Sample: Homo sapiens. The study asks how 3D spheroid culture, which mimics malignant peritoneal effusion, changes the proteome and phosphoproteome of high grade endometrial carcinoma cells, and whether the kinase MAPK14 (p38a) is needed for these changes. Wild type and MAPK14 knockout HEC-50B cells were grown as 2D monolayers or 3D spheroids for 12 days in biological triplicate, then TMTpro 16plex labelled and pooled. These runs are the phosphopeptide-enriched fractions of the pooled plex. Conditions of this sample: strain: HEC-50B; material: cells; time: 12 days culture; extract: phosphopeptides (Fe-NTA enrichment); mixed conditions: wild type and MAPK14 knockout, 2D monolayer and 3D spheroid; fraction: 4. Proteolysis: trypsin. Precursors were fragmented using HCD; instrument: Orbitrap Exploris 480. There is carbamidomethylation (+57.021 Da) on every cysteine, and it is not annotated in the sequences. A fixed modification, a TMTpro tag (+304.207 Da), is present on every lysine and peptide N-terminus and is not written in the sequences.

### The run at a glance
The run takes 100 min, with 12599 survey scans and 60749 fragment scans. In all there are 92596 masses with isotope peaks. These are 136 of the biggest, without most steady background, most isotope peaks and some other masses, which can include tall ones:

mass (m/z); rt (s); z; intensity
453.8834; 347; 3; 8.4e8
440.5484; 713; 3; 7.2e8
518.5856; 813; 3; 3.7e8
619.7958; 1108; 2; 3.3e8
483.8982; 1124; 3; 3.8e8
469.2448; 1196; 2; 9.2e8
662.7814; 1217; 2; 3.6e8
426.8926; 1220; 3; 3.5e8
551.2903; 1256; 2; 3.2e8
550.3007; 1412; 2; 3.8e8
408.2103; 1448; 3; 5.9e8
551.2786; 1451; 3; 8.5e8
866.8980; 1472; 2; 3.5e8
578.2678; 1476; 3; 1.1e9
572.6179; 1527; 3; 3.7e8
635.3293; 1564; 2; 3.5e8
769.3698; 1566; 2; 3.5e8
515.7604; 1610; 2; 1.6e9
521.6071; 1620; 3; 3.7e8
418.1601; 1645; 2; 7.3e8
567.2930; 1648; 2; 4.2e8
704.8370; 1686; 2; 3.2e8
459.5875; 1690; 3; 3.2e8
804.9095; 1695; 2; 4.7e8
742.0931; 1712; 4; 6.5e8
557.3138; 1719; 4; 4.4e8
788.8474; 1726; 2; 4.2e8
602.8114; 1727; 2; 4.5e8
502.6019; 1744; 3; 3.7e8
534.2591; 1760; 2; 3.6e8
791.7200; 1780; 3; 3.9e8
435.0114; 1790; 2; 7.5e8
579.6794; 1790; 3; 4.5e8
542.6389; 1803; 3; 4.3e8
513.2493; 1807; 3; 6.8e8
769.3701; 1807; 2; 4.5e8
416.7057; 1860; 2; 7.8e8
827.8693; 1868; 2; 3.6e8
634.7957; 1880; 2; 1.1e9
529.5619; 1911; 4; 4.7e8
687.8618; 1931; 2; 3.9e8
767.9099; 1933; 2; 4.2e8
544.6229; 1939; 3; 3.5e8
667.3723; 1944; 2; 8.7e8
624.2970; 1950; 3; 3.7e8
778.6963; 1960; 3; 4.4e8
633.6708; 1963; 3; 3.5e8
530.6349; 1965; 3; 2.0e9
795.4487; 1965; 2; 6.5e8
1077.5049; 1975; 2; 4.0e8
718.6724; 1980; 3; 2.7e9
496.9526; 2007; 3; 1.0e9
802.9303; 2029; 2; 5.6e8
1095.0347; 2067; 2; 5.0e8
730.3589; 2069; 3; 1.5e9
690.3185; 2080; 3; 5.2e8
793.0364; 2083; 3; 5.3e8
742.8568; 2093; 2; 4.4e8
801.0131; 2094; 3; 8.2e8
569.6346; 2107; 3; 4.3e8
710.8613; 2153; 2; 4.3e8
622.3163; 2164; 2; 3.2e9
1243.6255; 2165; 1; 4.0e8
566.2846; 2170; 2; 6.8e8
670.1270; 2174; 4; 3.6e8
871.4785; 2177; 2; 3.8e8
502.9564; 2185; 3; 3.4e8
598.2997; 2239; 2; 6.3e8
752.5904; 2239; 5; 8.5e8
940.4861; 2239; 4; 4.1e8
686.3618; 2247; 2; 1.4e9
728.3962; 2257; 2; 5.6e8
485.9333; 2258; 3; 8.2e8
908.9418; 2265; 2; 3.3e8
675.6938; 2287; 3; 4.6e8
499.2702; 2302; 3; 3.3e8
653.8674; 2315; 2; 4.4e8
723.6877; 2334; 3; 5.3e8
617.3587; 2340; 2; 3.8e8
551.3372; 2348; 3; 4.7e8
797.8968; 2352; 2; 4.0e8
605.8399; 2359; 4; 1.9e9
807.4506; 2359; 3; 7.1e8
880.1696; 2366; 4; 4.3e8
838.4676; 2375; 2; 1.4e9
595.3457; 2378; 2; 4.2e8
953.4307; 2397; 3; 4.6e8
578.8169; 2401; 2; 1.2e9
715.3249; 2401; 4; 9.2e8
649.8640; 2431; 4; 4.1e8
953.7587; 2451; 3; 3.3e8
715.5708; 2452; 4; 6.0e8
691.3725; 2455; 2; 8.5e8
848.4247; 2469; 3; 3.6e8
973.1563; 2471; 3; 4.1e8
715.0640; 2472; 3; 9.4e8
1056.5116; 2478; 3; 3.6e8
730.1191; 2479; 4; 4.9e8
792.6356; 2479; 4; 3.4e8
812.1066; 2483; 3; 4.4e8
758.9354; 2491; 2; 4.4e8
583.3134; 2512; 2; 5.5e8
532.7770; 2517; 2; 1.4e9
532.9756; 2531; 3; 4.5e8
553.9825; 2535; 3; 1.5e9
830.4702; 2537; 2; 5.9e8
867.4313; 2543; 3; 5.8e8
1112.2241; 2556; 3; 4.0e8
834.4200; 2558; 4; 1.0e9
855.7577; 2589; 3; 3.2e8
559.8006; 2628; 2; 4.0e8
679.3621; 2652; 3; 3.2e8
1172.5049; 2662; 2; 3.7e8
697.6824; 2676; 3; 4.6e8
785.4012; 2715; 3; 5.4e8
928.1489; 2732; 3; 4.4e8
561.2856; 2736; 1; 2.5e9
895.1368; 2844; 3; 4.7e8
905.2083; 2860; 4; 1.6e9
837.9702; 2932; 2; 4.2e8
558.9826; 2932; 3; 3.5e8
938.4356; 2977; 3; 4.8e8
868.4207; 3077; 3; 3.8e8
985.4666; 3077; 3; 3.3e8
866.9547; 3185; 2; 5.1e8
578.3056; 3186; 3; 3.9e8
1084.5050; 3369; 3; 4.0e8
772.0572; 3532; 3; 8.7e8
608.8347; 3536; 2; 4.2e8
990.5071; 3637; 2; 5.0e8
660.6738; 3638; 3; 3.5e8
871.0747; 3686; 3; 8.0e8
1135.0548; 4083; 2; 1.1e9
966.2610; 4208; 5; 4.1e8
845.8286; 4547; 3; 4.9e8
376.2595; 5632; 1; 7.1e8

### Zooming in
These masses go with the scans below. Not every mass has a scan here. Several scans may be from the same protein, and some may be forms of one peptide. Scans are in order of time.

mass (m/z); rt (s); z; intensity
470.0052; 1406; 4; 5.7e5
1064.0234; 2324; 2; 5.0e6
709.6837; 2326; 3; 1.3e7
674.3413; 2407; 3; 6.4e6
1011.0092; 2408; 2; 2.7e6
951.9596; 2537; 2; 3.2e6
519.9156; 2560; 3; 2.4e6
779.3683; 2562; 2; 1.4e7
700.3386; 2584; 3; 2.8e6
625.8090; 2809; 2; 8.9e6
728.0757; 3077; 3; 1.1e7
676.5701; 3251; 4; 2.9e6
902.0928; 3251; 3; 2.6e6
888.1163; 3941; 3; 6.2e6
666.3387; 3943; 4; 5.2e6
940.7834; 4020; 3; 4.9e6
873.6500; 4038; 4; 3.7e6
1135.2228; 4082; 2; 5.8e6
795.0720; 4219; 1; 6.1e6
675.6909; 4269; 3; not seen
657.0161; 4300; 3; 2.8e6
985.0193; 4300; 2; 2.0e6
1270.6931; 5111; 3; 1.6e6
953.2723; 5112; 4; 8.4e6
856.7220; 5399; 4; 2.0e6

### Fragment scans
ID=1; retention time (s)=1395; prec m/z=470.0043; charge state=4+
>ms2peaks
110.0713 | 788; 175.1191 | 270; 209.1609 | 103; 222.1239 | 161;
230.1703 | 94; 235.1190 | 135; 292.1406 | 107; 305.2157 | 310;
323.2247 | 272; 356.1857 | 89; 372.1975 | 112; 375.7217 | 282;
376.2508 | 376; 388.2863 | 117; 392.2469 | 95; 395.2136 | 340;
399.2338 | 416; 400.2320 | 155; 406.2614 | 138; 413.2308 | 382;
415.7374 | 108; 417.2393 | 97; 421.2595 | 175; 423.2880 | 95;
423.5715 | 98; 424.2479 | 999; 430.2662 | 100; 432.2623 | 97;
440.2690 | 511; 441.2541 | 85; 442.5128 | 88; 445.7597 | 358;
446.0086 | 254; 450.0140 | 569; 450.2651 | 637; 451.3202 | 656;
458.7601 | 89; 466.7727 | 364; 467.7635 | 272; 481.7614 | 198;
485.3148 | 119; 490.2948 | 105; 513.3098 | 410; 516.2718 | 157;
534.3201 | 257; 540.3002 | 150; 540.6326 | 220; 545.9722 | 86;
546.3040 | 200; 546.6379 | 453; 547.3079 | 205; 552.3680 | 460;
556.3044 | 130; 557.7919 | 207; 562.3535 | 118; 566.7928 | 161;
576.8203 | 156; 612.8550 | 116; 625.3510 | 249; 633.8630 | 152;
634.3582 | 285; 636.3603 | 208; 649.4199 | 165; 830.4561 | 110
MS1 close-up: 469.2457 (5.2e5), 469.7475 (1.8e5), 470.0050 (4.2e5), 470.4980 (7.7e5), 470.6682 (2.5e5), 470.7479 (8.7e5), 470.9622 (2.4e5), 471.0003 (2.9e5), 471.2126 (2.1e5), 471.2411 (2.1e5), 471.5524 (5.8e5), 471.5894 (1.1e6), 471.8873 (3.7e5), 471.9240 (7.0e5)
Match: AHPPRS[Phospho]PPPRPQR, confident, 99%
From: Leucine-rich repeat and fibronectin type-III domain-containing protein 4 (LRFN4, Q6PJG9)
Ions assigned: 110.07: immonium H | 175.12: y1 | 305.22: cleaved tag | 375.72: y6^2 | 376.25: b1 | 400.23: y3 | 415.74: y7-NH3^2 | 424.25: y7^2 | 432.26: b5^2 | 458.76: y8-H3PO4^2 | 466.77: b6-H3PO4^2 | 485.31: a2 | 513.31: b2 | 633.86: y11-H3PO4^2 | 636.36: y5-NH3 | 830.46: y7-NH3

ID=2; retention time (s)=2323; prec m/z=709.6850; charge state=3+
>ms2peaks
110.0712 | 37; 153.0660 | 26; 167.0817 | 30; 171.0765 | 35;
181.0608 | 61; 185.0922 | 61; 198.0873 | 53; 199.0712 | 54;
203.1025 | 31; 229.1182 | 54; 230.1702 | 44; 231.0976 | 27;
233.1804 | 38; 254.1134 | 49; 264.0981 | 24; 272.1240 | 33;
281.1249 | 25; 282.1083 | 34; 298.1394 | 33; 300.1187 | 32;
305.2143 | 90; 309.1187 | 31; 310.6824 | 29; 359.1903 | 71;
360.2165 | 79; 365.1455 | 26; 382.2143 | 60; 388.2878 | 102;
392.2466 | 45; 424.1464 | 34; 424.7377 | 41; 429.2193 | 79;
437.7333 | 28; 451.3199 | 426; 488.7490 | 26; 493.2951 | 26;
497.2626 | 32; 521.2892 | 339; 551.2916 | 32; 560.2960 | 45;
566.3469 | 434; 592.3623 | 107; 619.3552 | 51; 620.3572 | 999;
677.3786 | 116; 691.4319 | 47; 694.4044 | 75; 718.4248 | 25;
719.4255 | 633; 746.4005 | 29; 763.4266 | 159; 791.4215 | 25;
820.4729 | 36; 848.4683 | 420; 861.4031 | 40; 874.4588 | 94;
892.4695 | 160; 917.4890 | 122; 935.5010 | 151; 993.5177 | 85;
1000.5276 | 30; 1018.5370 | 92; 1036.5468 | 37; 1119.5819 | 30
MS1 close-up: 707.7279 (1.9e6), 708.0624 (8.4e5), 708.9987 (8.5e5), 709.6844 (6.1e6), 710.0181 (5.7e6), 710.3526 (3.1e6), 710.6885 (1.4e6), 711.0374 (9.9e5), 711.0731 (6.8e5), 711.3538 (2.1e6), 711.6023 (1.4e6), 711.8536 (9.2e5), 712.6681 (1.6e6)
Match: SEVVESTTES[Phospho]QDK, confident, 98%
From: Telomere-associated protein RIF1 (RIF1, Q5UIP0)
Ions assigned: 185.09: TT-H2O internal | 203.10: TT internal | 229.12: EV internal | 231.10: TE internal | 305.21: cleaved tag | 382.21: y4-H3PO4^2 | 392.25: b1 | 451.32: y1 | 493.30: a2 | 497.26: y6-H3PO4^2 | 521.29: b2 | 566.35: y2 | 592.36: a3 | 620.36: b3 | 677.38: y3-NH3 | 691.43: a4 | 694.40: y3 | 719.43: b4 | 763.43: y4-H3PO4 | 820.47: a5 | 848.47: b5 | 861.40: y4 | 892.47: y5-H3PO4 | 917.49: b6-H2O | 935.50: b6 | 993.52: y6-H3PO4 | 1018.54: b7-H2O | 1036.55: b7 | 1119.58: b8-H2O

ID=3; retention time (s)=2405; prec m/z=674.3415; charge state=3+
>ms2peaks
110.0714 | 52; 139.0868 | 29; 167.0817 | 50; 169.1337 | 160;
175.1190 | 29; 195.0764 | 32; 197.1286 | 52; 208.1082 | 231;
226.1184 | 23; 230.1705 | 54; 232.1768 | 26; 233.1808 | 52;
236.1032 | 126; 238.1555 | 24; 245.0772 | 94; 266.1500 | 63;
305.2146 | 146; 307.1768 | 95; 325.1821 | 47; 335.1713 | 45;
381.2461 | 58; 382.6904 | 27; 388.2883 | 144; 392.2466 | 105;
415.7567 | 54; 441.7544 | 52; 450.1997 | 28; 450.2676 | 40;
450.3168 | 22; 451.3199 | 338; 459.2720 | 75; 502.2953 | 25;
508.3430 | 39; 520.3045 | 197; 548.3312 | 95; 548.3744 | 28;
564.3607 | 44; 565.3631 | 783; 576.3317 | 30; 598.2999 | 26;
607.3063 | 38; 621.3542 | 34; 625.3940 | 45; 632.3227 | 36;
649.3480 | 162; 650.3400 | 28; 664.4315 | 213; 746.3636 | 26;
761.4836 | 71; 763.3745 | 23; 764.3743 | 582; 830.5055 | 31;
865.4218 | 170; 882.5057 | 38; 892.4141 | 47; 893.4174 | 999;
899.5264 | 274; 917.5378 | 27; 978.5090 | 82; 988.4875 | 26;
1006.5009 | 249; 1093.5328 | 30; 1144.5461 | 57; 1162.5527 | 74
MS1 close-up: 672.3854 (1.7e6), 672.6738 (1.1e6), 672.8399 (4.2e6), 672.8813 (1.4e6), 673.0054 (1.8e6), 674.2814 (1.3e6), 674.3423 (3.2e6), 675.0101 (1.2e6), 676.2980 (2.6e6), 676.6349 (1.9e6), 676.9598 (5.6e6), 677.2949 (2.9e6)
Match: SQEDEISS[Phospho]PVNK, confident, 99%
From: Telomere-associated protein RIF1 (RIF1, Q5UIP0)
Ions assigned: 169.13: PV-CO internal | 197.13: PV internal | 245.08: ED internal | 305.21: cleaved tag | 381.25: y4^2 | 392.25: b1 | 415.76: y5-H3PO4^2 | 451.32: y1 | 459.27: y6-H3PO4^2 | 502.30: b2-H2O | 520.30: b2 | 548.33: y2-NH3 | 565.36: y2 | 621.35: a3 | 632.32: b3-NH3 | 649.35: b3 | 664.43: y3 | 746.36: b4-H2O | 761.48: y4 | 764.37: b4 | 830.51: y5-H3PO4 | 865.42: a5 | 893.42: b5 | 917.54: y6-H3PO4 | 978.51: a6 | 988.49: b6-H2O | 1006.50: b6 | 1093.53: b7 | 1162.55: b8-H3PO4

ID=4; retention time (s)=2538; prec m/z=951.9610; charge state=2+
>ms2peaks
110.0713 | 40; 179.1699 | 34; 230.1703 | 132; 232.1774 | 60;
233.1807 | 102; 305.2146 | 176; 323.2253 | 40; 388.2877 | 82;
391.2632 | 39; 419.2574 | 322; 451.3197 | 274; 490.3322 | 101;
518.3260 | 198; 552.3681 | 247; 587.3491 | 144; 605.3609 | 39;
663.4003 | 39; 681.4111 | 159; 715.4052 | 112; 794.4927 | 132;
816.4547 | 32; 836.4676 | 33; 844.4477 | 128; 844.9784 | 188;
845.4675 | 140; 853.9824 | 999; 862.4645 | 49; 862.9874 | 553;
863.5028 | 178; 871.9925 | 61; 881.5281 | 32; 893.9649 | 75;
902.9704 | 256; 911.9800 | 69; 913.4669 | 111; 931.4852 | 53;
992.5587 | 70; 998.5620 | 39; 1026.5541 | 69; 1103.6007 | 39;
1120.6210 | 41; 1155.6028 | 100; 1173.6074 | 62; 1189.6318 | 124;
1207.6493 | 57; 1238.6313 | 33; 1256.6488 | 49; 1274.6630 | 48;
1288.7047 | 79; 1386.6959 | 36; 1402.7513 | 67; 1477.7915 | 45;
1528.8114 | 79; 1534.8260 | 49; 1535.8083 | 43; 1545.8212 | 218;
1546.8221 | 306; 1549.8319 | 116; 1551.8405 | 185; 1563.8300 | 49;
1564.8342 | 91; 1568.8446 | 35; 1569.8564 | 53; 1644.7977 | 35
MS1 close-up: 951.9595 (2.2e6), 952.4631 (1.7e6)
Match: NVS[Phospho]QES[Phospho]LETK, confident, 99%
From: Telomere-associated protein RIF1 (RIF1, Q5UIP0)
Ions assigned: 305.21: cleaved tag | 391.26: a1 | 419.26: b1 | 451.32: y1 | 490.33: a2 | 518.33: b2 | 552.37: y2 | 587.35: b3-H3PO4 | 663.40: y3-H2O | 681.41: y3 | 715.41: b4-H3PO4 | 794.49: y4 | 844.45: b5-H3PO4 | 902.97: precursor-H3PO4^2 | 992.56: y6-H3PO4 | 1120.62: y7-H3PO4 | 1386.70: y9-H3PO4

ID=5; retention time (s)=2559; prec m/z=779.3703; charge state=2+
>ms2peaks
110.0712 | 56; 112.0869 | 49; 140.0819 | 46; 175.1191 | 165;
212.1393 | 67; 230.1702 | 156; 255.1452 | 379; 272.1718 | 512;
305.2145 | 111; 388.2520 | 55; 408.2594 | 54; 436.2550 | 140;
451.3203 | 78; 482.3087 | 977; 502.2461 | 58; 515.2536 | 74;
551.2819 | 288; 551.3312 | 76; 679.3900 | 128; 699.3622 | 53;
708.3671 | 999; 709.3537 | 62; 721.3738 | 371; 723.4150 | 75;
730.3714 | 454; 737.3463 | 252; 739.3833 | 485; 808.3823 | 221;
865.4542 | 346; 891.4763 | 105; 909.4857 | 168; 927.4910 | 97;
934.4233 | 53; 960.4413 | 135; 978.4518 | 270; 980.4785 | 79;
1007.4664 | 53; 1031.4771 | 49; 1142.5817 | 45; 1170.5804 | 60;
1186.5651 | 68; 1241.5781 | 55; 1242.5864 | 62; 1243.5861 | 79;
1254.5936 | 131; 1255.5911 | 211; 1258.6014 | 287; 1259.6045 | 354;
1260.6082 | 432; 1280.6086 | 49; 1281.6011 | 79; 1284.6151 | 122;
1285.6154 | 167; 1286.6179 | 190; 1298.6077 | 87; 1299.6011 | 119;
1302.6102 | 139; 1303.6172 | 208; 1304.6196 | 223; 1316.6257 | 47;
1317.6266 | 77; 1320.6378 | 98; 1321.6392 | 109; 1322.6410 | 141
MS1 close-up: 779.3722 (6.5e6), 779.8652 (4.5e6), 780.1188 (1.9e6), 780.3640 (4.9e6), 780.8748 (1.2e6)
Match: MDGEATS[Phospho]PLPR, confident, 98%
From: Pleckstrin homology-like domain family B member 1 (PHLDB1, Q86UU1)
Ions assigned: 112.09: immonium R-NH3 | 175.12: y1 | 255.15: y2-NH3 | 272.17: y2 | 305.21: cleaved tag | 408.26: a1 | 436.26: b1 | 482.31: y4 | 551.28: b2 | 551.33: y5-H3PO4 | 709.35: a4 | 723.42: y7-H3PO4 | 737.35: b4 | 808.38: b5 | 909.49: y9-H3PO4 | 978.45: b7-H3PO4

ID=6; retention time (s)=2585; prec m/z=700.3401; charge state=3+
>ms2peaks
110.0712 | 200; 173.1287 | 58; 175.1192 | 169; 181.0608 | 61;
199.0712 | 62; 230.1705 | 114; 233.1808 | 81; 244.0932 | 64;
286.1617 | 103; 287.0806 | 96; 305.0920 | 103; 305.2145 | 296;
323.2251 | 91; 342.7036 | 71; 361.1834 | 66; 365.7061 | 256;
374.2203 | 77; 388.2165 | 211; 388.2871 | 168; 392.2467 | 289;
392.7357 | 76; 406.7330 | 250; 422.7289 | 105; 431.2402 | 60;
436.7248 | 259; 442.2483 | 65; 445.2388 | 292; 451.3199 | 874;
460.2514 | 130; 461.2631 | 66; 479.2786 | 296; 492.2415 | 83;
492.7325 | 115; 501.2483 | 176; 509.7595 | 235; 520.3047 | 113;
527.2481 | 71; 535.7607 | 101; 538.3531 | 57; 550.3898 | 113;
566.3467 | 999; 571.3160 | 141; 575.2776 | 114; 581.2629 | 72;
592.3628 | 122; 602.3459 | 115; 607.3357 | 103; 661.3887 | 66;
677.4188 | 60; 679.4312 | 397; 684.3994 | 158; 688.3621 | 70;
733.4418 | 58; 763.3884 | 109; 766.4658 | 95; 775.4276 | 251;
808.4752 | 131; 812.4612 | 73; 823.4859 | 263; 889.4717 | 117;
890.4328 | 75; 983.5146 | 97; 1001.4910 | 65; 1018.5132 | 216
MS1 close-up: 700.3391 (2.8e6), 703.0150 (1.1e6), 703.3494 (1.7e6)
Match: SSLS[Phospho]NNECGSLDK, confident, 99%
From: Telomere-associated protein RIF1 (RIF1, Q5UIP0)
Ions assigned: 244.09: NE internal | 287.08: CGS-H2O internal | 305.09: CGS internal | 305.21: cleaved tag | 392.25: b1 | 451.32: y1 | 461.26: b2-H2O | 479.28: b2 | 566.35: y2 | 592.36: b3 | 661.39: b4-H3PO4 | 679.43: y3 | 766.47: y4 | 775.43: b5-H3PO4 | 823.49: y5 | 889.47: b6-H3PO4 | 983.51: y6 | 1018.51: b7-H3PO4

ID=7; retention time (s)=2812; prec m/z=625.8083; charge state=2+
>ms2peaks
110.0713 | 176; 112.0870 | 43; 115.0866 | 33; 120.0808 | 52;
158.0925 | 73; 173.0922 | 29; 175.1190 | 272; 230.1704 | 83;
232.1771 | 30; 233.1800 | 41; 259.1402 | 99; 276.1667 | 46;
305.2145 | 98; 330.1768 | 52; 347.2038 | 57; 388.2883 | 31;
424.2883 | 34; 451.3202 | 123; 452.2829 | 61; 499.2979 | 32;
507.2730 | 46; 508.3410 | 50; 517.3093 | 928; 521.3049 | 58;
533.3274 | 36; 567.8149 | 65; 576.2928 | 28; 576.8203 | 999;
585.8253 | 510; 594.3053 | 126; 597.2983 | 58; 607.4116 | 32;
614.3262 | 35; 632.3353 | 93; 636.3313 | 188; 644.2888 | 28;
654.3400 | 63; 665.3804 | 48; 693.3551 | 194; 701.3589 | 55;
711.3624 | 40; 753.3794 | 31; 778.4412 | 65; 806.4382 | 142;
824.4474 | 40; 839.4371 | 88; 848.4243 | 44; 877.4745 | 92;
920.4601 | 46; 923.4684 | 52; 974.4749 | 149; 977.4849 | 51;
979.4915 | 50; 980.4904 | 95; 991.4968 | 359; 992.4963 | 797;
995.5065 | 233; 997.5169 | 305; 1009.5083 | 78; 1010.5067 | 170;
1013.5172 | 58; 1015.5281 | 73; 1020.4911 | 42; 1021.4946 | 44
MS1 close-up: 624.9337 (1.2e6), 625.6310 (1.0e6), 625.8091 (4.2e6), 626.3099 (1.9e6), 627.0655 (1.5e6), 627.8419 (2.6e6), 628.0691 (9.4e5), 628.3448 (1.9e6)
Match: FS[Phospho]DGLATR, confident, 99%
From: Pleckstrin homology-like domain family B member 1 (PHLDB1, Q86UU1)
Ions assigned: 112.09: immonium R-NH3 | 120.08: immonium F | 158.09: y1-NH3 | 173.09: AT internal | 175.12: y1 | 259.14: y2-NH3 | 276.17: y2 | 305.21: cleaved tag | 330.18: y3-NH3 | 347.20: y3 | 424.29: a1 | 452.28: b1 | 499.30: y5-H2O | 517.31: y5 | 521.30: b2-H3PO4 | 576.82: precursor-H3PO4^2 | 614.33: y6-H2O | 632.34: y6 | 636.33: b3-H3PO4 | 693.36: b4-H3PO4 | 701.36: y7-H3PO4 | 806.44: b5-H3PO4 | 877.47: b6-H3PO4

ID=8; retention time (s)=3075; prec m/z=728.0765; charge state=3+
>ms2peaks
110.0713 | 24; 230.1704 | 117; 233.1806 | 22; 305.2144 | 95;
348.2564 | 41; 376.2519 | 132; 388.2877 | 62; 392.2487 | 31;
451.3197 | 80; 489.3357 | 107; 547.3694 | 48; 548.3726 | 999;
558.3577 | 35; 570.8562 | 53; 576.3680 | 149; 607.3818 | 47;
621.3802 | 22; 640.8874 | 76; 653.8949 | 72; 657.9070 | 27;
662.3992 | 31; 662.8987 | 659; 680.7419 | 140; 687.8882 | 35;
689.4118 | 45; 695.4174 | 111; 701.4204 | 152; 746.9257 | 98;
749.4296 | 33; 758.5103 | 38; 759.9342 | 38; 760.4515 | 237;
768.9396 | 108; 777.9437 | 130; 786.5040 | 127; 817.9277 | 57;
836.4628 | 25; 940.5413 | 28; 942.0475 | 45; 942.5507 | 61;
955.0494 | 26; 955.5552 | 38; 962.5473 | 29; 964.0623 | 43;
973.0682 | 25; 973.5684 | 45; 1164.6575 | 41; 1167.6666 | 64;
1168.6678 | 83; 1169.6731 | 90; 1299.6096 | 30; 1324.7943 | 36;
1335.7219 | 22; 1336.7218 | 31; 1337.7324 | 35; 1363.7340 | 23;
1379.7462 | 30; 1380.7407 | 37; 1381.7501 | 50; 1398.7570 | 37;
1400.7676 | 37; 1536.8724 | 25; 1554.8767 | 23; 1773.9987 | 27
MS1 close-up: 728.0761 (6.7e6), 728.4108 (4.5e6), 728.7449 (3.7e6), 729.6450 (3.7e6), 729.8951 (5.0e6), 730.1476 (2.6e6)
Match: ALSPLPTRTT[Phospho]PDPK, probable, 95%
From: Pleckstrin homology-like domain family B member 1 (PHLDB1, Q86UU1)
Ions assigned: 305.21: cleaved tag | 348.26: a1 | 376.25: b1 | 451.32: y1 | 489.34: b2 | 548.37: y2 | 558.36: b3-H2O | 570.86: b8^2 | 576.37: b3 | 621.38: b9^2 | 662.90: b10-H3PO4^2 | 695.42: precursor-H3PO4^3 | 758.51: a5 | 760.45: y4 | 768.94: b12-H3PO4^2 | 786.50: b5 | 817.93: b12^2 | 1324.79: b10-H3PO4 | 1536.87: b12-H3PO4

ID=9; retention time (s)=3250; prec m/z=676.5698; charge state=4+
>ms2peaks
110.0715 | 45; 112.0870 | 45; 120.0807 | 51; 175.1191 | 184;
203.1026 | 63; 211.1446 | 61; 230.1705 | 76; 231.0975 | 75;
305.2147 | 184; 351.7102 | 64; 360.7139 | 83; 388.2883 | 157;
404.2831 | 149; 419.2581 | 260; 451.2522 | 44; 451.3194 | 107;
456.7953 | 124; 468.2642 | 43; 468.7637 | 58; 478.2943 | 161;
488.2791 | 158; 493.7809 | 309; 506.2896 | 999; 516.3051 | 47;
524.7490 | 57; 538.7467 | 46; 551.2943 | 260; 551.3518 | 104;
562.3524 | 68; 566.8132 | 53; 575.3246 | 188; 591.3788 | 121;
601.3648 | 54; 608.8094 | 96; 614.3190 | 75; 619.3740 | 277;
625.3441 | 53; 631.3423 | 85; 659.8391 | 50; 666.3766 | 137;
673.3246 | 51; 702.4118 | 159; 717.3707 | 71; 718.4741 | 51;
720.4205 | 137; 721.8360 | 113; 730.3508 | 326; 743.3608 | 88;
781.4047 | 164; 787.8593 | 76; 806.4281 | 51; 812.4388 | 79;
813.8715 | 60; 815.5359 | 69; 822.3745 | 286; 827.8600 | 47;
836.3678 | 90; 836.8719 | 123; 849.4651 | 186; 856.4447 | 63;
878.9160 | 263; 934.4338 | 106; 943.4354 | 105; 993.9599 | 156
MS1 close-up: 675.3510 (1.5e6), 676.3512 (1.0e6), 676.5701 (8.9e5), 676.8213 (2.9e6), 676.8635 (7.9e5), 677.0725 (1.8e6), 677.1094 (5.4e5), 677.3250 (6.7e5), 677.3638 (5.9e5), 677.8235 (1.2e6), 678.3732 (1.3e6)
Match: NSITEIS[Phospho]DNEDDLLEYHRR, confident, 99%
From: Pleckstrin homology-like domain family B member 1 (PHLDB1, Q86UU1)
Ions assigned: 110.07: immonium H | 112.09: immonium R-NH3 | 175.12: y1 | 203.10: TE-CO internal | 231.10: TE internal | 305.21: cleaved tag | 419.26: b1 | 451.25: y3-NH3 | 478.29: a2 | 488.28: b2-H2O | 493.78: y7^2 | 506.29: b2 | 551.29: y8^2 | 591.38: a3 | 601.36: b3-H2O | 608.81: y9^2 | 614.32: y4-NH3 | 619.37: b3 | 631.34: y4 | 673.32: y10^2 | 702.41: b4-H2O | 720.42: b4 | 721.84: y11-NH3^2 | 730.35: y11^2 | 743.36: y5-NH3 | 787.86: y12^2 | 822.37: y13-H3PO4^2 | 849.47: b5 | 856.44: y6-NH3 | 878.92: y14-H3PO4^2 | 943.44: y15-H3PO4^2 | 993.96: y16-H3PO4^2

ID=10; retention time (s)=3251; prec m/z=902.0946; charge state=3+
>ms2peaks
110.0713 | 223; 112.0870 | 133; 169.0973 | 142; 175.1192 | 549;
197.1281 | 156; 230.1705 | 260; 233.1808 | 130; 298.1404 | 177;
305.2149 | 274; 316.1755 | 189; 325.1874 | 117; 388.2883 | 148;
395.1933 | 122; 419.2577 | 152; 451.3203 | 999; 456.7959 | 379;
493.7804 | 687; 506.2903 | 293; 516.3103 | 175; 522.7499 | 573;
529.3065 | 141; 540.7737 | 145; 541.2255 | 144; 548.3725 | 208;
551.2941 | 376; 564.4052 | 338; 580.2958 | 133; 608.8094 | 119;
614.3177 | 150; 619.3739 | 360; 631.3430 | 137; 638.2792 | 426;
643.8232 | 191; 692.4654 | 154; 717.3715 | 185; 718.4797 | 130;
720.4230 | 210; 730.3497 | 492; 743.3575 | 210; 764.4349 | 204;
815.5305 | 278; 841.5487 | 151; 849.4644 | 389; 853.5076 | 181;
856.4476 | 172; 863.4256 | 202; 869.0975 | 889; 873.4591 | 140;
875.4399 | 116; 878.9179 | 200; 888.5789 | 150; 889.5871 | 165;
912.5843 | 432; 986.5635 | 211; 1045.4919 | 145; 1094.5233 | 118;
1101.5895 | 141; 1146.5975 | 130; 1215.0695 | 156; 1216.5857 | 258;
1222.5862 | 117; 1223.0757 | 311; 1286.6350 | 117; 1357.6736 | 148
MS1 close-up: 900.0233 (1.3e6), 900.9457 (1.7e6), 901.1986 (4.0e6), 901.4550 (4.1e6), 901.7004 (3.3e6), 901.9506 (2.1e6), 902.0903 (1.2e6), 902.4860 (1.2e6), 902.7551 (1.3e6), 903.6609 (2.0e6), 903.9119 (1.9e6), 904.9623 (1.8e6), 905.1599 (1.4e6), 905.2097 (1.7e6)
Match: NSITEIS[Phospho]DNEDDLLEYHRR at M+1, confident, 99%
From: Pleckstrin homology-like domain family B member 1 (PHLDB1, Q86UU1)
Ions assigned: 110.07: immonium H | 112.09: immonium R-NH3 | 175.12: y1 | 305.21: cleaved tag | 316.18: y4^2 | 419.26: b1 | 493.78: y7^2 | 506.29: b2 | 551.29: y8^2 | 608.81: y9^2 | 614.32: y4-NH3 | 619.37: b3 | 631.34: y4 | 720.42: b4 | 730.35: y11^2 | 743.36: y5-NH3 | 849.46: b5 | 856.45: y6-NH3 | 869.10: precursor-H3PO4^3 | 878.92: y14-H3PO4^2 | 1101.59: y8 | 1146.60: b8-H3PO4

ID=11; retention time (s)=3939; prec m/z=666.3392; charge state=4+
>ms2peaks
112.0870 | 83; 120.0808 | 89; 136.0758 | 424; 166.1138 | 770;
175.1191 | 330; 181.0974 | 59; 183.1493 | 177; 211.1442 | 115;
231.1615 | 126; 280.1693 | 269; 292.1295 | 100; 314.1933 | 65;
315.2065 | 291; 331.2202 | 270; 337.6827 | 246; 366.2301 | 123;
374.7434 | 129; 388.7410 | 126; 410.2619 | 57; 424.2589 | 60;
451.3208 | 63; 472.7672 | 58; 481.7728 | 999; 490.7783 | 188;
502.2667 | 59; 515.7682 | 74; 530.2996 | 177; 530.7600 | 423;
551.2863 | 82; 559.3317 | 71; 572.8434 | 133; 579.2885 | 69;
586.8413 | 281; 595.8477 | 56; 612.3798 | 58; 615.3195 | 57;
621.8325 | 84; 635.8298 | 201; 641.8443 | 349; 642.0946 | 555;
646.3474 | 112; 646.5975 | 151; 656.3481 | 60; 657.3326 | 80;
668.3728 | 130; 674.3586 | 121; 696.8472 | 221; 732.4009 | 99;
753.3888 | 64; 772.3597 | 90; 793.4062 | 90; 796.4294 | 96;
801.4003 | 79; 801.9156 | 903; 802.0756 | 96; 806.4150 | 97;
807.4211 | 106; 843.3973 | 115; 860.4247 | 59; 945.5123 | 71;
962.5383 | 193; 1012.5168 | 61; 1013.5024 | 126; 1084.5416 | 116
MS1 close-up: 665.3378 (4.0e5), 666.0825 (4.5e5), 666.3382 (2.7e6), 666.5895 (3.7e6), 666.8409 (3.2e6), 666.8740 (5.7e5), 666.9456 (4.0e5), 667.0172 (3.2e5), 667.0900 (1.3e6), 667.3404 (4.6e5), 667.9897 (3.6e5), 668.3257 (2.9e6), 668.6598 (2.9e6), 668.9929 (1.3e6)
Match: RVS[Phospho]FADPIYQAGLADDIDRR, confident, 99%
From: Telomere-associated protein RIF1 (RIF1, Q5UIP0)
Ions assigned: 112.09: immonium R-NH3 | 120.08: immonium F | 136.08: immonium Y | 166.11: y2^2 | 175.12: y1 | 183.15: PI-CO internal | 211.14: PI internal | 231.16: b1^2 | 280.17: y4^2 | 292.13: YQ internal | 314.19: y2-NH3 | 315.21: b3-H3PO4^2 | 331.22: y2 | 337.68: y5^2 | 388.74: b4-H3PO4^2 | 424.26: b5-H3PO4^2 | 481.77: b6-H3PO4^2 | 502.27: PIYQ internal | 515.77: y9^2 | 530.30: b7-H3PO4^2 | 530.76: b6^2 | 551.29: y10^2 | 559.33: y4 | 579.29: b7^2 | 586.84: b8-H3PO4^2 | 615.32: y11^2 | 635.83: b8^2 | 641.84: precursor-H3PO4^4 | 642.09: precursor-H3PO4^4 13C | 656.35: y5-H2O | 657.33: y5-NH3 | 668.37: b9-H3PO4^2 | 674.36: y5 | 696.85: y12^2 | 732.40: b10-H3PO4^2 | 753.39: y13^2 | 772.36: y6-NH3 | 793.41: y14-NH3^2 | 796.43: b12-H3PO4^2 | 801.92: y14^2 | 843.40: y7-NH3 | 860.42: y7 | 962.54: b6-H3PO4 | 1012.52: y9-H2O | 1013.50: y9-NH3 | 1084.54: y10-NH3

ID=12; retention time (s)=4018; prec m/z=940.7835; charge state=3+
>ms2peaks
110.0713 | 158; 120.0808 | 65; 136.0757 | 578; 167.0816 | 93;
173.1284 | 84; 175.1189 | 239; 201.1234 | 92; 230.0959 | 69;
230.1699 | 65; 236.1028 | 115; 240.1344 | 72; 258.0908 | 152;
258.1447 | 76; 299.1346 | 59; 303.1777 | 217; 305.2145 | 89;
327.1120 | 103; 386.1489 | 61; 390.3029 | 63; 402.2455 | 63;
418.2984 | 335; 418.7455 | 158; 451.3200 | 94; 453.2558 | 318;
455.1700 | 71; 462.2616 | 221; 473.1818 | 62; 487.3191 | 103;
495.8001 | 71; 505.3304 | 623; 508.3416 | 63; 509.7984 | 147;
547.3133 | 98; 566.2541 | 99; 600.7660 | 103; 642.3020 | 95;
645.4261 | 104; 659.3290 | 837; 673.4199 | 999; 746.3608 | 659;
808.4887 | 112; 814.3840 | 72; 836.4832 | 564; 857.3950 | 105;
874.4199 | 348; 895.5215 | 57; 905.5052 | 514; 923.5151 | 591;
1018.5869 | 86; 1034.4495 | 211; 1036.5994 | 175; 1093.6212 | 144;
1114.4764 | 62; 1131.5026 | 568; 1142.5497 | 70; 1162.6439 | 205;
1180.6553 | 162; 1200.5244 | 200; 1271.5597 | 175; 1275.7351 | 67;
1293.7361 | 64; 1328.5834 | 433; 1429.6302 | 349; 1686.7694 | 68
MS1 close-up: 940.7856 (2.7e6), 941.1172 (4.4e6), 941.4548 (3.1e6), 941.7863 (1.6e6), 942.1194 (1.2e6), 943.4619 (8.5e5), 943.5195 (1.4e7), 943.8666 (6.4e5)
Match: LSPAYSLGSLTGAS[Phospho]PCQSPCVQR, confident, 99%
From: Pleckstrin homology-like domain family B member 1 (PHLDB1, Q86UU1)
Ions assigned: 136.08: immonium Y | 173.13: SL-CO internal | 175.12: y1 | 201.12: SL internal | 230.10: PC-CO internal | 240.13: SLG-H2O internal | 258.09: PC internal | 258.14: SLG internal | 303.18: y2 | 305.21: cleaved tag | 386.15: PCQ internal | 390.30: a1 | 402.25: y3 | 418.30: b1 | 473.18: PCQS internal | 487.32: b2-H2O | 505.33: b2 | 566.25: y9^2 | 600.77: y10-H3PO4^2 | 642.30: y5-NH3 | 645.43: a4 | 659.33: y5 | 673.42: b4 | 746.36: y6 | 808.49: a5 | 836.48: b5 | 857.40: y7-NH3 | 874.42: y7 | 895.52: a6 | 905.51: b6-H2O | 923.52: b6 | 1018.59: b7-H2O | 1034.45: y8 | 1036.60: b7 | 1093.62: b8 | 1114.48: y9-NH3 | 1131.50: y9 | 1162.64: b9-H2O | 1180.66: b9 | 1200.52: y10-H3PO4 | 1271.56: y11-H3PO4 | 1275.74: b10-H2O | 1293.74: b10 | 1328.58: y12-H3PO4 | 1429.63: y13-H3PO4 | 1686.77: y16-H3PO4

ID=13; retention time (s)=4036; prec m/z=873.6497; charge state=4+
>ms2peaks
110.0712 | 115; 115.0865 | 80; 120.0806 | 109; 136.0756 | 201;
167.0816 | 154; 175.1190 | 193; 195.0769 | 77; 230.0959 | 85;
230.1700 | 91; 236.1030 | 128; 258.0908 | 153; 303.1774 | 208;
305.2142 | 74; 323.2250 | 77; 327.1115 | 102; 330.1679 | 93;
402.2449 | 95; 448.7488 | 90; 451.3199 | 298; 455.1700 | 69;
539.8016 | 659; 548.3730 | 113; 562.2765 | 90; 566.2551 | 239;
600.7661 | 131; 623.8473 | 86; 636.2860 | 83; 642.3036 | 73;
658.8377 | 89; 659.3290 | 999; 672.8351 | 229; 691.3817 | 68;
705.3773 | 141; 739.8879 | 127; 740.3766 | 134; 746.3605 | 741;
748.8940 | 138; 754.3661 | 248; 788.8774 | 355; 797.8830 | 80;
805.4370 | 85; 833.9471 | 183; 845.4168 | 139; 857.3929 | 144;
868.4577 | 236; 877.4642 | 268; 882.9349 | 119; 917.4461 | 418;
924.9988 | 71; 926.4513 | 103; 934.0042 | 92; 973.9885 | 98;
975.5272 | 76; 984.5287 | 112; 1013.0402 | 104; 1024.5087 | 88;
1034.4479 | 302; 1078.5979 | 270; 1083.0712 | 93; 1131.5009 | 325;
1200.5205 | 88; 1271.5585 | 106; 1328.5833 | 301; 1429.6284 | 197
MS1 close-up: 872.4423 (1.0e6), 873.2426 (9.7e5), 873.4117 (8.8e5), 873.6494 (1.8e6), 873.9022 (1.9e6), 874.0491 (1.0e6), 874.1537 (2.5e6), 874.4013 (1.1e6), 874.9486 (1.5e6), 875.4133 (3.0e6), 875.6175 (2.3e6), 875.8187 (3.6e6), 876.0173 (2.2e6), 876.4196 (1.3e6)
Compared with scan 12, the neutral mass is about 671.24 Da heavier. Shared peaks include that scan's y1, y2, y3, y5, y6, y8, y9 and y9^2.
Match: GSFSGRLS[Phospho]PAYSLGSLTGAS[Phospho]PCQSPCVQR, probable, 95%
From: Pleckstrin homology-like domain family B member 1 (PHLDB1, Q86UU1)
Ions assigned: 120.08: immonium F | 136.08: immonium Y | 175.12: y1 | 230.10: PC-CO internal | 258.09: PC internal | 303.18: y2 | 305.21: cleaved tag | 330.17: y5^2 | 402.24: y3 | 448.75: b6^2 | 539.80: b8-H3PO4^2 | 562.28: y4 | 566.26: y9^2 | 600.77: y10-H3PO4^2 | 623.85: b10-H3PO4^2 | 636.29: y11-H3PO4^2 | 642.30: y5-NH3 | 659.33: y5 | 672.84: b10^2 | 705.38: b11-H3PO4^2 | 746.36: y6 | 748.89: b12-H3PO4^2 | 754.37: b11^2 | 788.88: b12-H2O^2 | 797.88: b12^2 | 805.44: b13-H3PO4^2 | 833.95: b14-H3PO4^2 | 845.42: b13-H2O^2 | 857.39: y7-NH3 | 877.46: b15-H3PO4^2 | 882.93: b14^2 | 917.45: b15-H2O^2 | 926.45: b15^2 | 934.00: b16-H3PO4^2 | 973.99: b16-H2O^2 | 984.53: b17-H3PO4^2 | 1013.04: b18-H3PO4^2 | 1024.51: b17-H2O^2 | 1034.45: y8 | 1078.60: b8-H3PO4 | 1131.50: y9 | 1200.52: y10-H3PO4 | 1271.56: y11-H3PO4 | 1328.58: y12-H3PO4 | 1429.63: y13-H3PO4

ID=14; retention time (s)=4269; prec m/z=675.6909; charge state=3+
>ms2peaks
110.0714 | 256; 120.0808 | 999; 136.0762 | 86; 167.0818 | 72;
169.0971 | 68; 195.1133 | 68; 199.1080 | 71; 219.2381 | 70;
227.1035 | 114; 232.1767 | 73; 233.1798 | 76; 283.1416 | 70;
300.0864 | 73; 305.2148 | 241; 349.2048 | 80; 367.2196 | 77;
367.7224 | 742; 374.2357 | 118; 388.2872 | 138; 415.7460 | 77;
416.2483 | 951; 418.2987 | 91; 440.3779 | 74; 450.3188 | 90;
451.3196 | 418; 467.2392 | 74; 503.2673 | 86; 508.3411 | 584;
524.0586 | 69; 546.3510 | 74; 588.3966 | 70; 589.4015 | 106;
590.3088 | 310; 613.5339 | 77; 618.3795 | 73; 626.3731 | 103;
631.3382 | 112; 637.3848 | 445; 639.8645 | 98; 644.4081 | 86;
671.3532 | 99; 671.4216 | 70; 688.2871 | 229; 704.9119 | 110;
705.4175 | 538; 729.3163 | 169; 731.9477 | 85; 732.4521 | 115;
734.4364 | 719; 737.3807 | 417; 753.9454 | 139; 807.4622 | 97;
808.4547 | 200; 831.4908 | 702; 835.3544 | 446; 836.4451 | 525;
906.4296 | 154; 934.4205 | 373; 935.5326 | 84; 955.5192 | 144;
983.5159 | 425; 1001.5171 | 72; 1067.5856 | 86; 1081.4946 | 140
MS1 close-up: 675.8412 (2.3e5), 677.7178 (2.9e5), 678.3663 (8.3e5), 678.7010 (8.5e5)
Match: S[Phospho]TDFVFIPPEGK, likely, 65%; ST[Phospho]DFVFIPPEGK, unlikely, 30%
From: Telomere-associated protein RIF1 (RIF1, Q5UIP0)
Ions assigned (top candidate): 120.08: immonium F | 195.11: PP internal | 199.11: PE-CO internal | 227.10: PE internal | 305.21: cleaved tag | 367.72: y4^2 | 416.25: y5^2 | 451.32: y1 | 508.34: y2 | 590.31: b3-H3PO4 | 637.38: y3 | 688.29: b3 | 734.44: y4 | 737.38: b4-H3PO4 | 831.49: y5 | 835.35: b4 | 836.45: b5-H3PO4 | 906.43: a5 | 934.42: b5 | 983.52: b6-H3PO4 | 1081.49: b6

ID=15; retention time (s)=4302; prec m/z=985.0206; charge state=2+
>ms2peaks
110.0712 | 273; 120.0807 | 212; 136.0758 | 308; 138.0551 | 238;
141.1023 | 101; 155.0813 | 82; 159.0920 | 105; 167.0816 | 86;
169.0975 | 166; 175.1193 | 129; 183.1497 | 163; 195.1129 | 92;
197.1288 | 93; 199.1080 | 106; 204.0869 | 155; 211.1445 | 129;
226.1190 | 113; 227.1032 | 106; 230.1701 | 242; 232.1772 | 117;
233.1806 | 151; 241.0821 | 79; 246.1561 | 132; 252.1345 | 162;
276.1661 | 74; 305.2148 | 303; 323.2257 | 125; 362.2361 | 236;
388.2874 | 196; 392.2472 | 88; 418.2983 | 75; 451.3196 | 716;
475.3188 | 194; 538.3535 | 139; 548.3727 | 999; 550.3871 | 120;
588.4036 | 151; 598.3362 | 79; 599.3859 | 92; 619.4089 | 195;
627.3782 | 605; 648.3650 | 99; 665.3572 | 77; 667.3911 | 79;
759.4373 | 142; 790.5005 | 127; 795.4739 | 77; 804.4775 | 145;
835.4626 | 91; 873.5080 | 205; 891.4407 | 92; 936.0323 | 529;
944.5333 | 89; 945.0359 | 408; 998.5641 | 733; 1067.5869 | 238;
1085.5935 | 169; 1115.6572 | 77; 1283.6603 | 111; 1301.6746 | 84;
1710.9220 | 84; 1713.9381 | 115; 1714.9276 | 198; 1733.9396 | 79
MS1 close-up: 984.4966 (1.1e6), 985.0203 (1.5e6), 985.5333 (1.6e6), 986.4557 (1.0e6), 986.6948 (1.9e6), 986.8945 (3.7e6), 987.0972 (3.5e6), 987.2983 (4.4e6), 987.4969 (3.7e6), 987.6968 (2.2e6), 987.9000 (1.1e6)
Match: GLLTDS[Phospho]PAATVLAEAR, confident, 98%
From: Pleckstrin homology-like domain family B member 1 (PHLDB1, Q86UU1)
Ions assigned: 175.12: y1 | 246.16: y2 | 305.21: cleaved tag | 362.24: b1 | 475.32: b2 | 588.40: b3 | 759.44: y7 | 804.48: b5 | 873.51: b6-H3PO4 | 936.03: precursor-H3PO4^2 | 998.56: y10 | 1067.59: y11-H3PO4 | 1283.66: y13-H3PO4

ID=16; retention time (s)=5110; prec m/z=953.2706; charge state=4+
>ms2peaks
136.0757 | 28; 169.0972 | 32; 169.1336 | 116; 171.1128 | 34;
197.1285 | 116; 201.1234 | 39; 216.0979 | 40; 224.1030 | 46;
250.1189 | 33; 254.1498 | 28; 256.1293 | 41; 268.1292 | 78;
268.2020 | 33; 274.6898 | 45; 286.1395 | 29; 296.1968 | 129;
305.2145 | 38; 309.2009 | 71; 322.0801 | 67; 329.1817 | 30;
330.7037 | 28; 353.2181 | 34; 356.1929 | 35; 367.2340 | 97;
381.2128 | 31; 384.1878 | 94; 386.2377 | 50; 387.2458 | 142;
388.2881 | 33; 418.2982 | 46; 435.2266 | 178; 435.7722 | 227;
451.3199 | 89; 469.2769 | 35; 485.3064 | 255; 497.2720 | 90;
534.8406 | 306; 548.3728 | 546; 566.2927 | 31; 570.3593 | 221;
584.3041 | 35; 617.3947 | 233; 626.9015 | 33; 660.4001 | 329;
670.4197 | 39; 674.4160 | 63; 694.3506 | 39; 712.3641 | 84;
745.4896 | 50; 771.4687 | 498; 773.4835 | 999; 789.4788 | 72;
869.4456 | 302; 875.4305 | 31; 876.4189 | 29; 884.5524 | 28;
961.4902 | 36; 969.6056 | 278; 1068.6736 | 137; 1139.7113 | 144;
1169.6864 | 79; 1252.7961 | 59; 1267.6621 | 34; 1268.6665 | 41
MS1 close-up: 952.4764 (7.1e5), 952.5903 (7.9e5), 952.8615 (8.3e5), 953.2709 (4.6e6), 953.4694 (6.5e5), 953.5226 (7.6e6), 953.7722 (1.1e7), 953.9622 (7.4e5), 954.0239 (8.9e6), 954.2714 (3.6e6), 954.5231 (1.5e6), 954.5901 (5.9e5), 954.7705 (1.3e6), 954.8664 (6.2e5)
Match: LGGQLPVVAISLSEYPASGALSQPTSIPGS[Phospho]PK, probable, 90%
From: Pleckstrin homology-like domain family B member 1 (PHLDB1, Q86UU1)
Ions assigned: 136.08: immonium Y | 169.10: PA internal | 169.13: PV-CO internal | 171.11: VA internal | 197.13: PV internal | 201.12: IS internal | 216.10: SQ internal | 256.13: PAS internal | 268.13: PTS-H2O internal | 274.69: y2^2 | 286.14: PTS internal | 296.20: PVV internal | 305.21: cleaved tag | 309.20: y3-H3PO4^2 | 322.08: PGS[Phospho] internal | 329.18: LSQ internal | 356.19: GGQL internal | 367.23: PVVA internal | 384.19: PASGA internal | 386.24: y5-H3PO4^2 | 418.30: b1 | 435.23: y5^2 | 451.32: y1 | 497.27: PASGAL internal | 548.37: y2 | 617.39: y3-H3PO4 | 660.40: b4 | 674.42: y4-H3PO4 | 745.49: a5 | 771.47: y5-H3PO4 | 773.48: b5 | 869.45: y5 | 884.55: y6-H3PO4 | 969.61: b7 | 1068.67: b8 | 1139.71: b9 | 1169.69: y9-H3PO4 | 1252.80: b10 | 1267.66: y9 | 1268.67: y9 13C

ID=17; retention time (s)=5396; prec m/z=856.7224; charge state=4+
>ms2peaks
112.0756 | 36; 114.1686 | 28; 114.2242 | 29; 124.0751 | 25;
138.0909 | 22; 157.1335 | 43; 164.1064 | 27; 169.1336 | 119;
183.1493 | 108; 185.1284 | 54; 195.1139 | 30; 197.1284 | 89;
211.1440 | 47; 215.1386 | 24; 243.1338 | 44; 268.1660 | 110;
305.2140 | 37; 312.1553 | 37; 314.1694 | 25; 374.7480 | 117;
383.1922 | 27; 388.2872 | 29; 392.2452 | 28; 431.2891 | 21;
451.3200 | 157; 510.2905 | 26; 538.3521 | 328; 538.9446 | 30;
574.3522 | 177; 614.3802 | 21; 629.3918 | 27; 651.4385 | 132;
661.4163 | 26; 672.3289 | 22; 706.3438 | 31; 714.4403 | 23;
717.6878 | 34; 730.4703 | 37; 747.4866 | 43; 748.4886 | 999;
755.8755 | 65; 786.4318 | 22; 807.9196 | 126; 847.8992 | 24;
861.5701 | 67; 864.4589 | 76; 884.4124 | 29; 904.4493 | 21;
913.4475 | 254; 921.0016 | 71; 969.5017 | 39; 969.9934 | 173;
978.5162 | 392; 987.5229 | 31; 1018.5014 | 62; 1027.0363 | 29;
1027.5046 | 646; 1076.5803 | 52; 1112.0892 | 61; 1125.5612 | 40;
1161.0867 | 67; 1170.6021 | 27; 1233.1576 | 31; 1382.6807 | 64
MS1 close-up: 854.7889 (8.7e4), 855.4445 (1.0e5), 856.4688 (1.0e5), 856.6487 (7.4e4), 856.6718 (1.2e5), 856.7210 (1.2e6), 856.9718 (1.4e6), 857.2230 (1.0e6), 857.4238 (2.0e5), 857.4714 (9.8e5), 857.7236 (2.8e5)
Match: SLS[Phospho]PDEERLVSDIIDPVALEIPLSK, confident, 98%
From: Telomere-associated protein RIF1 (RIF1, Q5UIP0)
Ions assigned: 157.13: AL-CO internal | 169.13: PV-CO internal | 183.15: IP-CO internal | 185.13: AL internal | 197.13: PV internal | 211.14: IP internal | 215.14: LE-CO internal | 243.13: LE internal | 268.17: PVA internal | 305.21: cleaved tag | 312.16: DPV internal | 314.17: ALE internal | 374.75: y4^2 | 383.19: DPVA internal | 392.25: b1 | 431.29: y5^2 | 451.32: y1 | 510.29: PVALE internal | 538.35: y2 | 574.35: b3-H3PO4 | 651.44: y3 | 672.33: b3 | 706.34: b9^2 | 730.47: y4-H2O | 748.49: y4 | 755.88: b10^2 | 786.43: b5-H3PO4 | 807.92: b12-H3PO4^2 | 847.90: b12-H2O^2 | 861.57: y5 | 864.46: b13-H3PO4^2 | 884.41: b5 | 904.45: b13-H2O^2 | 913.45: b13^2 | 921.00: b14-H3PO4^2 | 969.99: b14^2 | 978.52: b15-H3PO4^2 | 1018.50: b15-H2O^2 | 1027.04: b16-H3PO4^2 | 1027.50: b15^2 | 1076.58: b17-H3PO4^2 | 1112.09: b18-H3PO4^2 | 1125.56: b17^2 | 1161.09: b18^2 | 1233.16: b20-H3PO4^2

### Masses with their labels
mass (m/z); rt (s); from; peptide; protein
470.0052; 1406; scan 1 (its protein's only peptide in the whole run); AHPPRS[Phospho]PPPRPQR; LRFN4 (rests on one peptide)
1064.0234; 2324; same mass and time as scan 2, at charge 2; SEVVESTTES[Phospho]QDK; RIF1
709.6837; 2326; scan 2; SEVVESTTES[Phospho]QDK; RIF1
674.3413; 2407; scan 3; SQEDEISS[Phospho]PVNK; RIF1
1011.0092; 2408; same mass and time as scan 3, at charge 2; SQEDEISS[Phospho]PVNK; RIF1
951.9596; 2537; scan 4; NVS[Phospho]QES[Phospho]LETK; RIF1
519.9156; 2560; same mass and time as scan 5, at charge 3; MDGEATS[Phospho]PLPR; PHLDB1
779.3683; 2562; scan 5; MDGEATS[Phospho]PLPR; PHLDB1
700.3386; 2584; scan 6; SSLS[Phospho]NNECGSLDK; RIF1
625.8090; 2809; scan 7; FS[Phospho]DGLATR; PHLDB1
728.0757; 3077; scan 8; ALSPLPTRTT[Phospho]PDPK; PHLDB1
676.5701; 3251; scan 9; NSITEIS[Phospho]DNEDDLLEYHRR; PHLDB1
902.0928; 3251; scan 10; NSITEIS[Phospho]DNEDDLLEYHRR at M+1; PHLDB1
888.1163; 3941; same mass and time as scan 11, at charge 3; RVS[Phospho]FADPIYQAGLADDIDRR; RIF1
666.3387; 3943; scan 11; RVS[Phospho]FADPIYQAGLADDIDRR; RIF1
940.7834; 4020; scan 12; LSPAYSLGSLTGAS[Phospho]PCQSPCVQR; PHLDB1
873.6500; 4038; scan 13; GSFSGRLS[Phospho]PAYSLGSLTGAS[Phospho]PCQSPCVQR; PHLDB1
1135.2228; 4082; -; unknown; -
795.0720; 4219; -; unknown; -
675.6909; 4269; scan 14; S[Phospho]TDFVFIPPEGK (site uncertain); RIF1
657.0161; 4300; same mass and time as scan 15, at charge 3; GLLTDS[Phospho]PAATVLAEAR; PHLDB1
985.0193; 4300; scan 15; GLLTDS[Phospho]PAATVLAEAR; PHLDB1
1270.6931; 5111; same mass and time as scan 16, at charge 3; LGGQLPVVAISLSEYPASGALSQPTSIPGS[Phospho]PK; PHLDB1
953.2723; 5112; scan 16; LGGQLPVVAISLSEYPASGALSQPTSIPGS[Phospho]PK; PHLDB1
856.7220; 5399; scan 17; SLS[Phospho]PDEERLVSDIIDPVALEIPLSK; RIF1

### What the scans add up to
- Scans 2, 3, 4, 6, 11, 14 and 17: 7 peptides of Telomere-associated protein RIF1 (RIF1, Q5UIP0). These scans cover residues 1046-1057, 1148-1160, 1422-1434, 1871-1880, 2189-2200, 2203-2222 and 2391-2415 of its 2472 residues.
- Scans 5, 7, 8, 9, 10, 12, 13, 15 and 16: 8 peptides of Pleckstrin homology-like domain family B member 1 (PHLDB1, Q86UU1). These scans cover residues 329-344, 352-383, 429-436, 468-481, 532-560, 577-595 and 965-975 of its 1377 residues.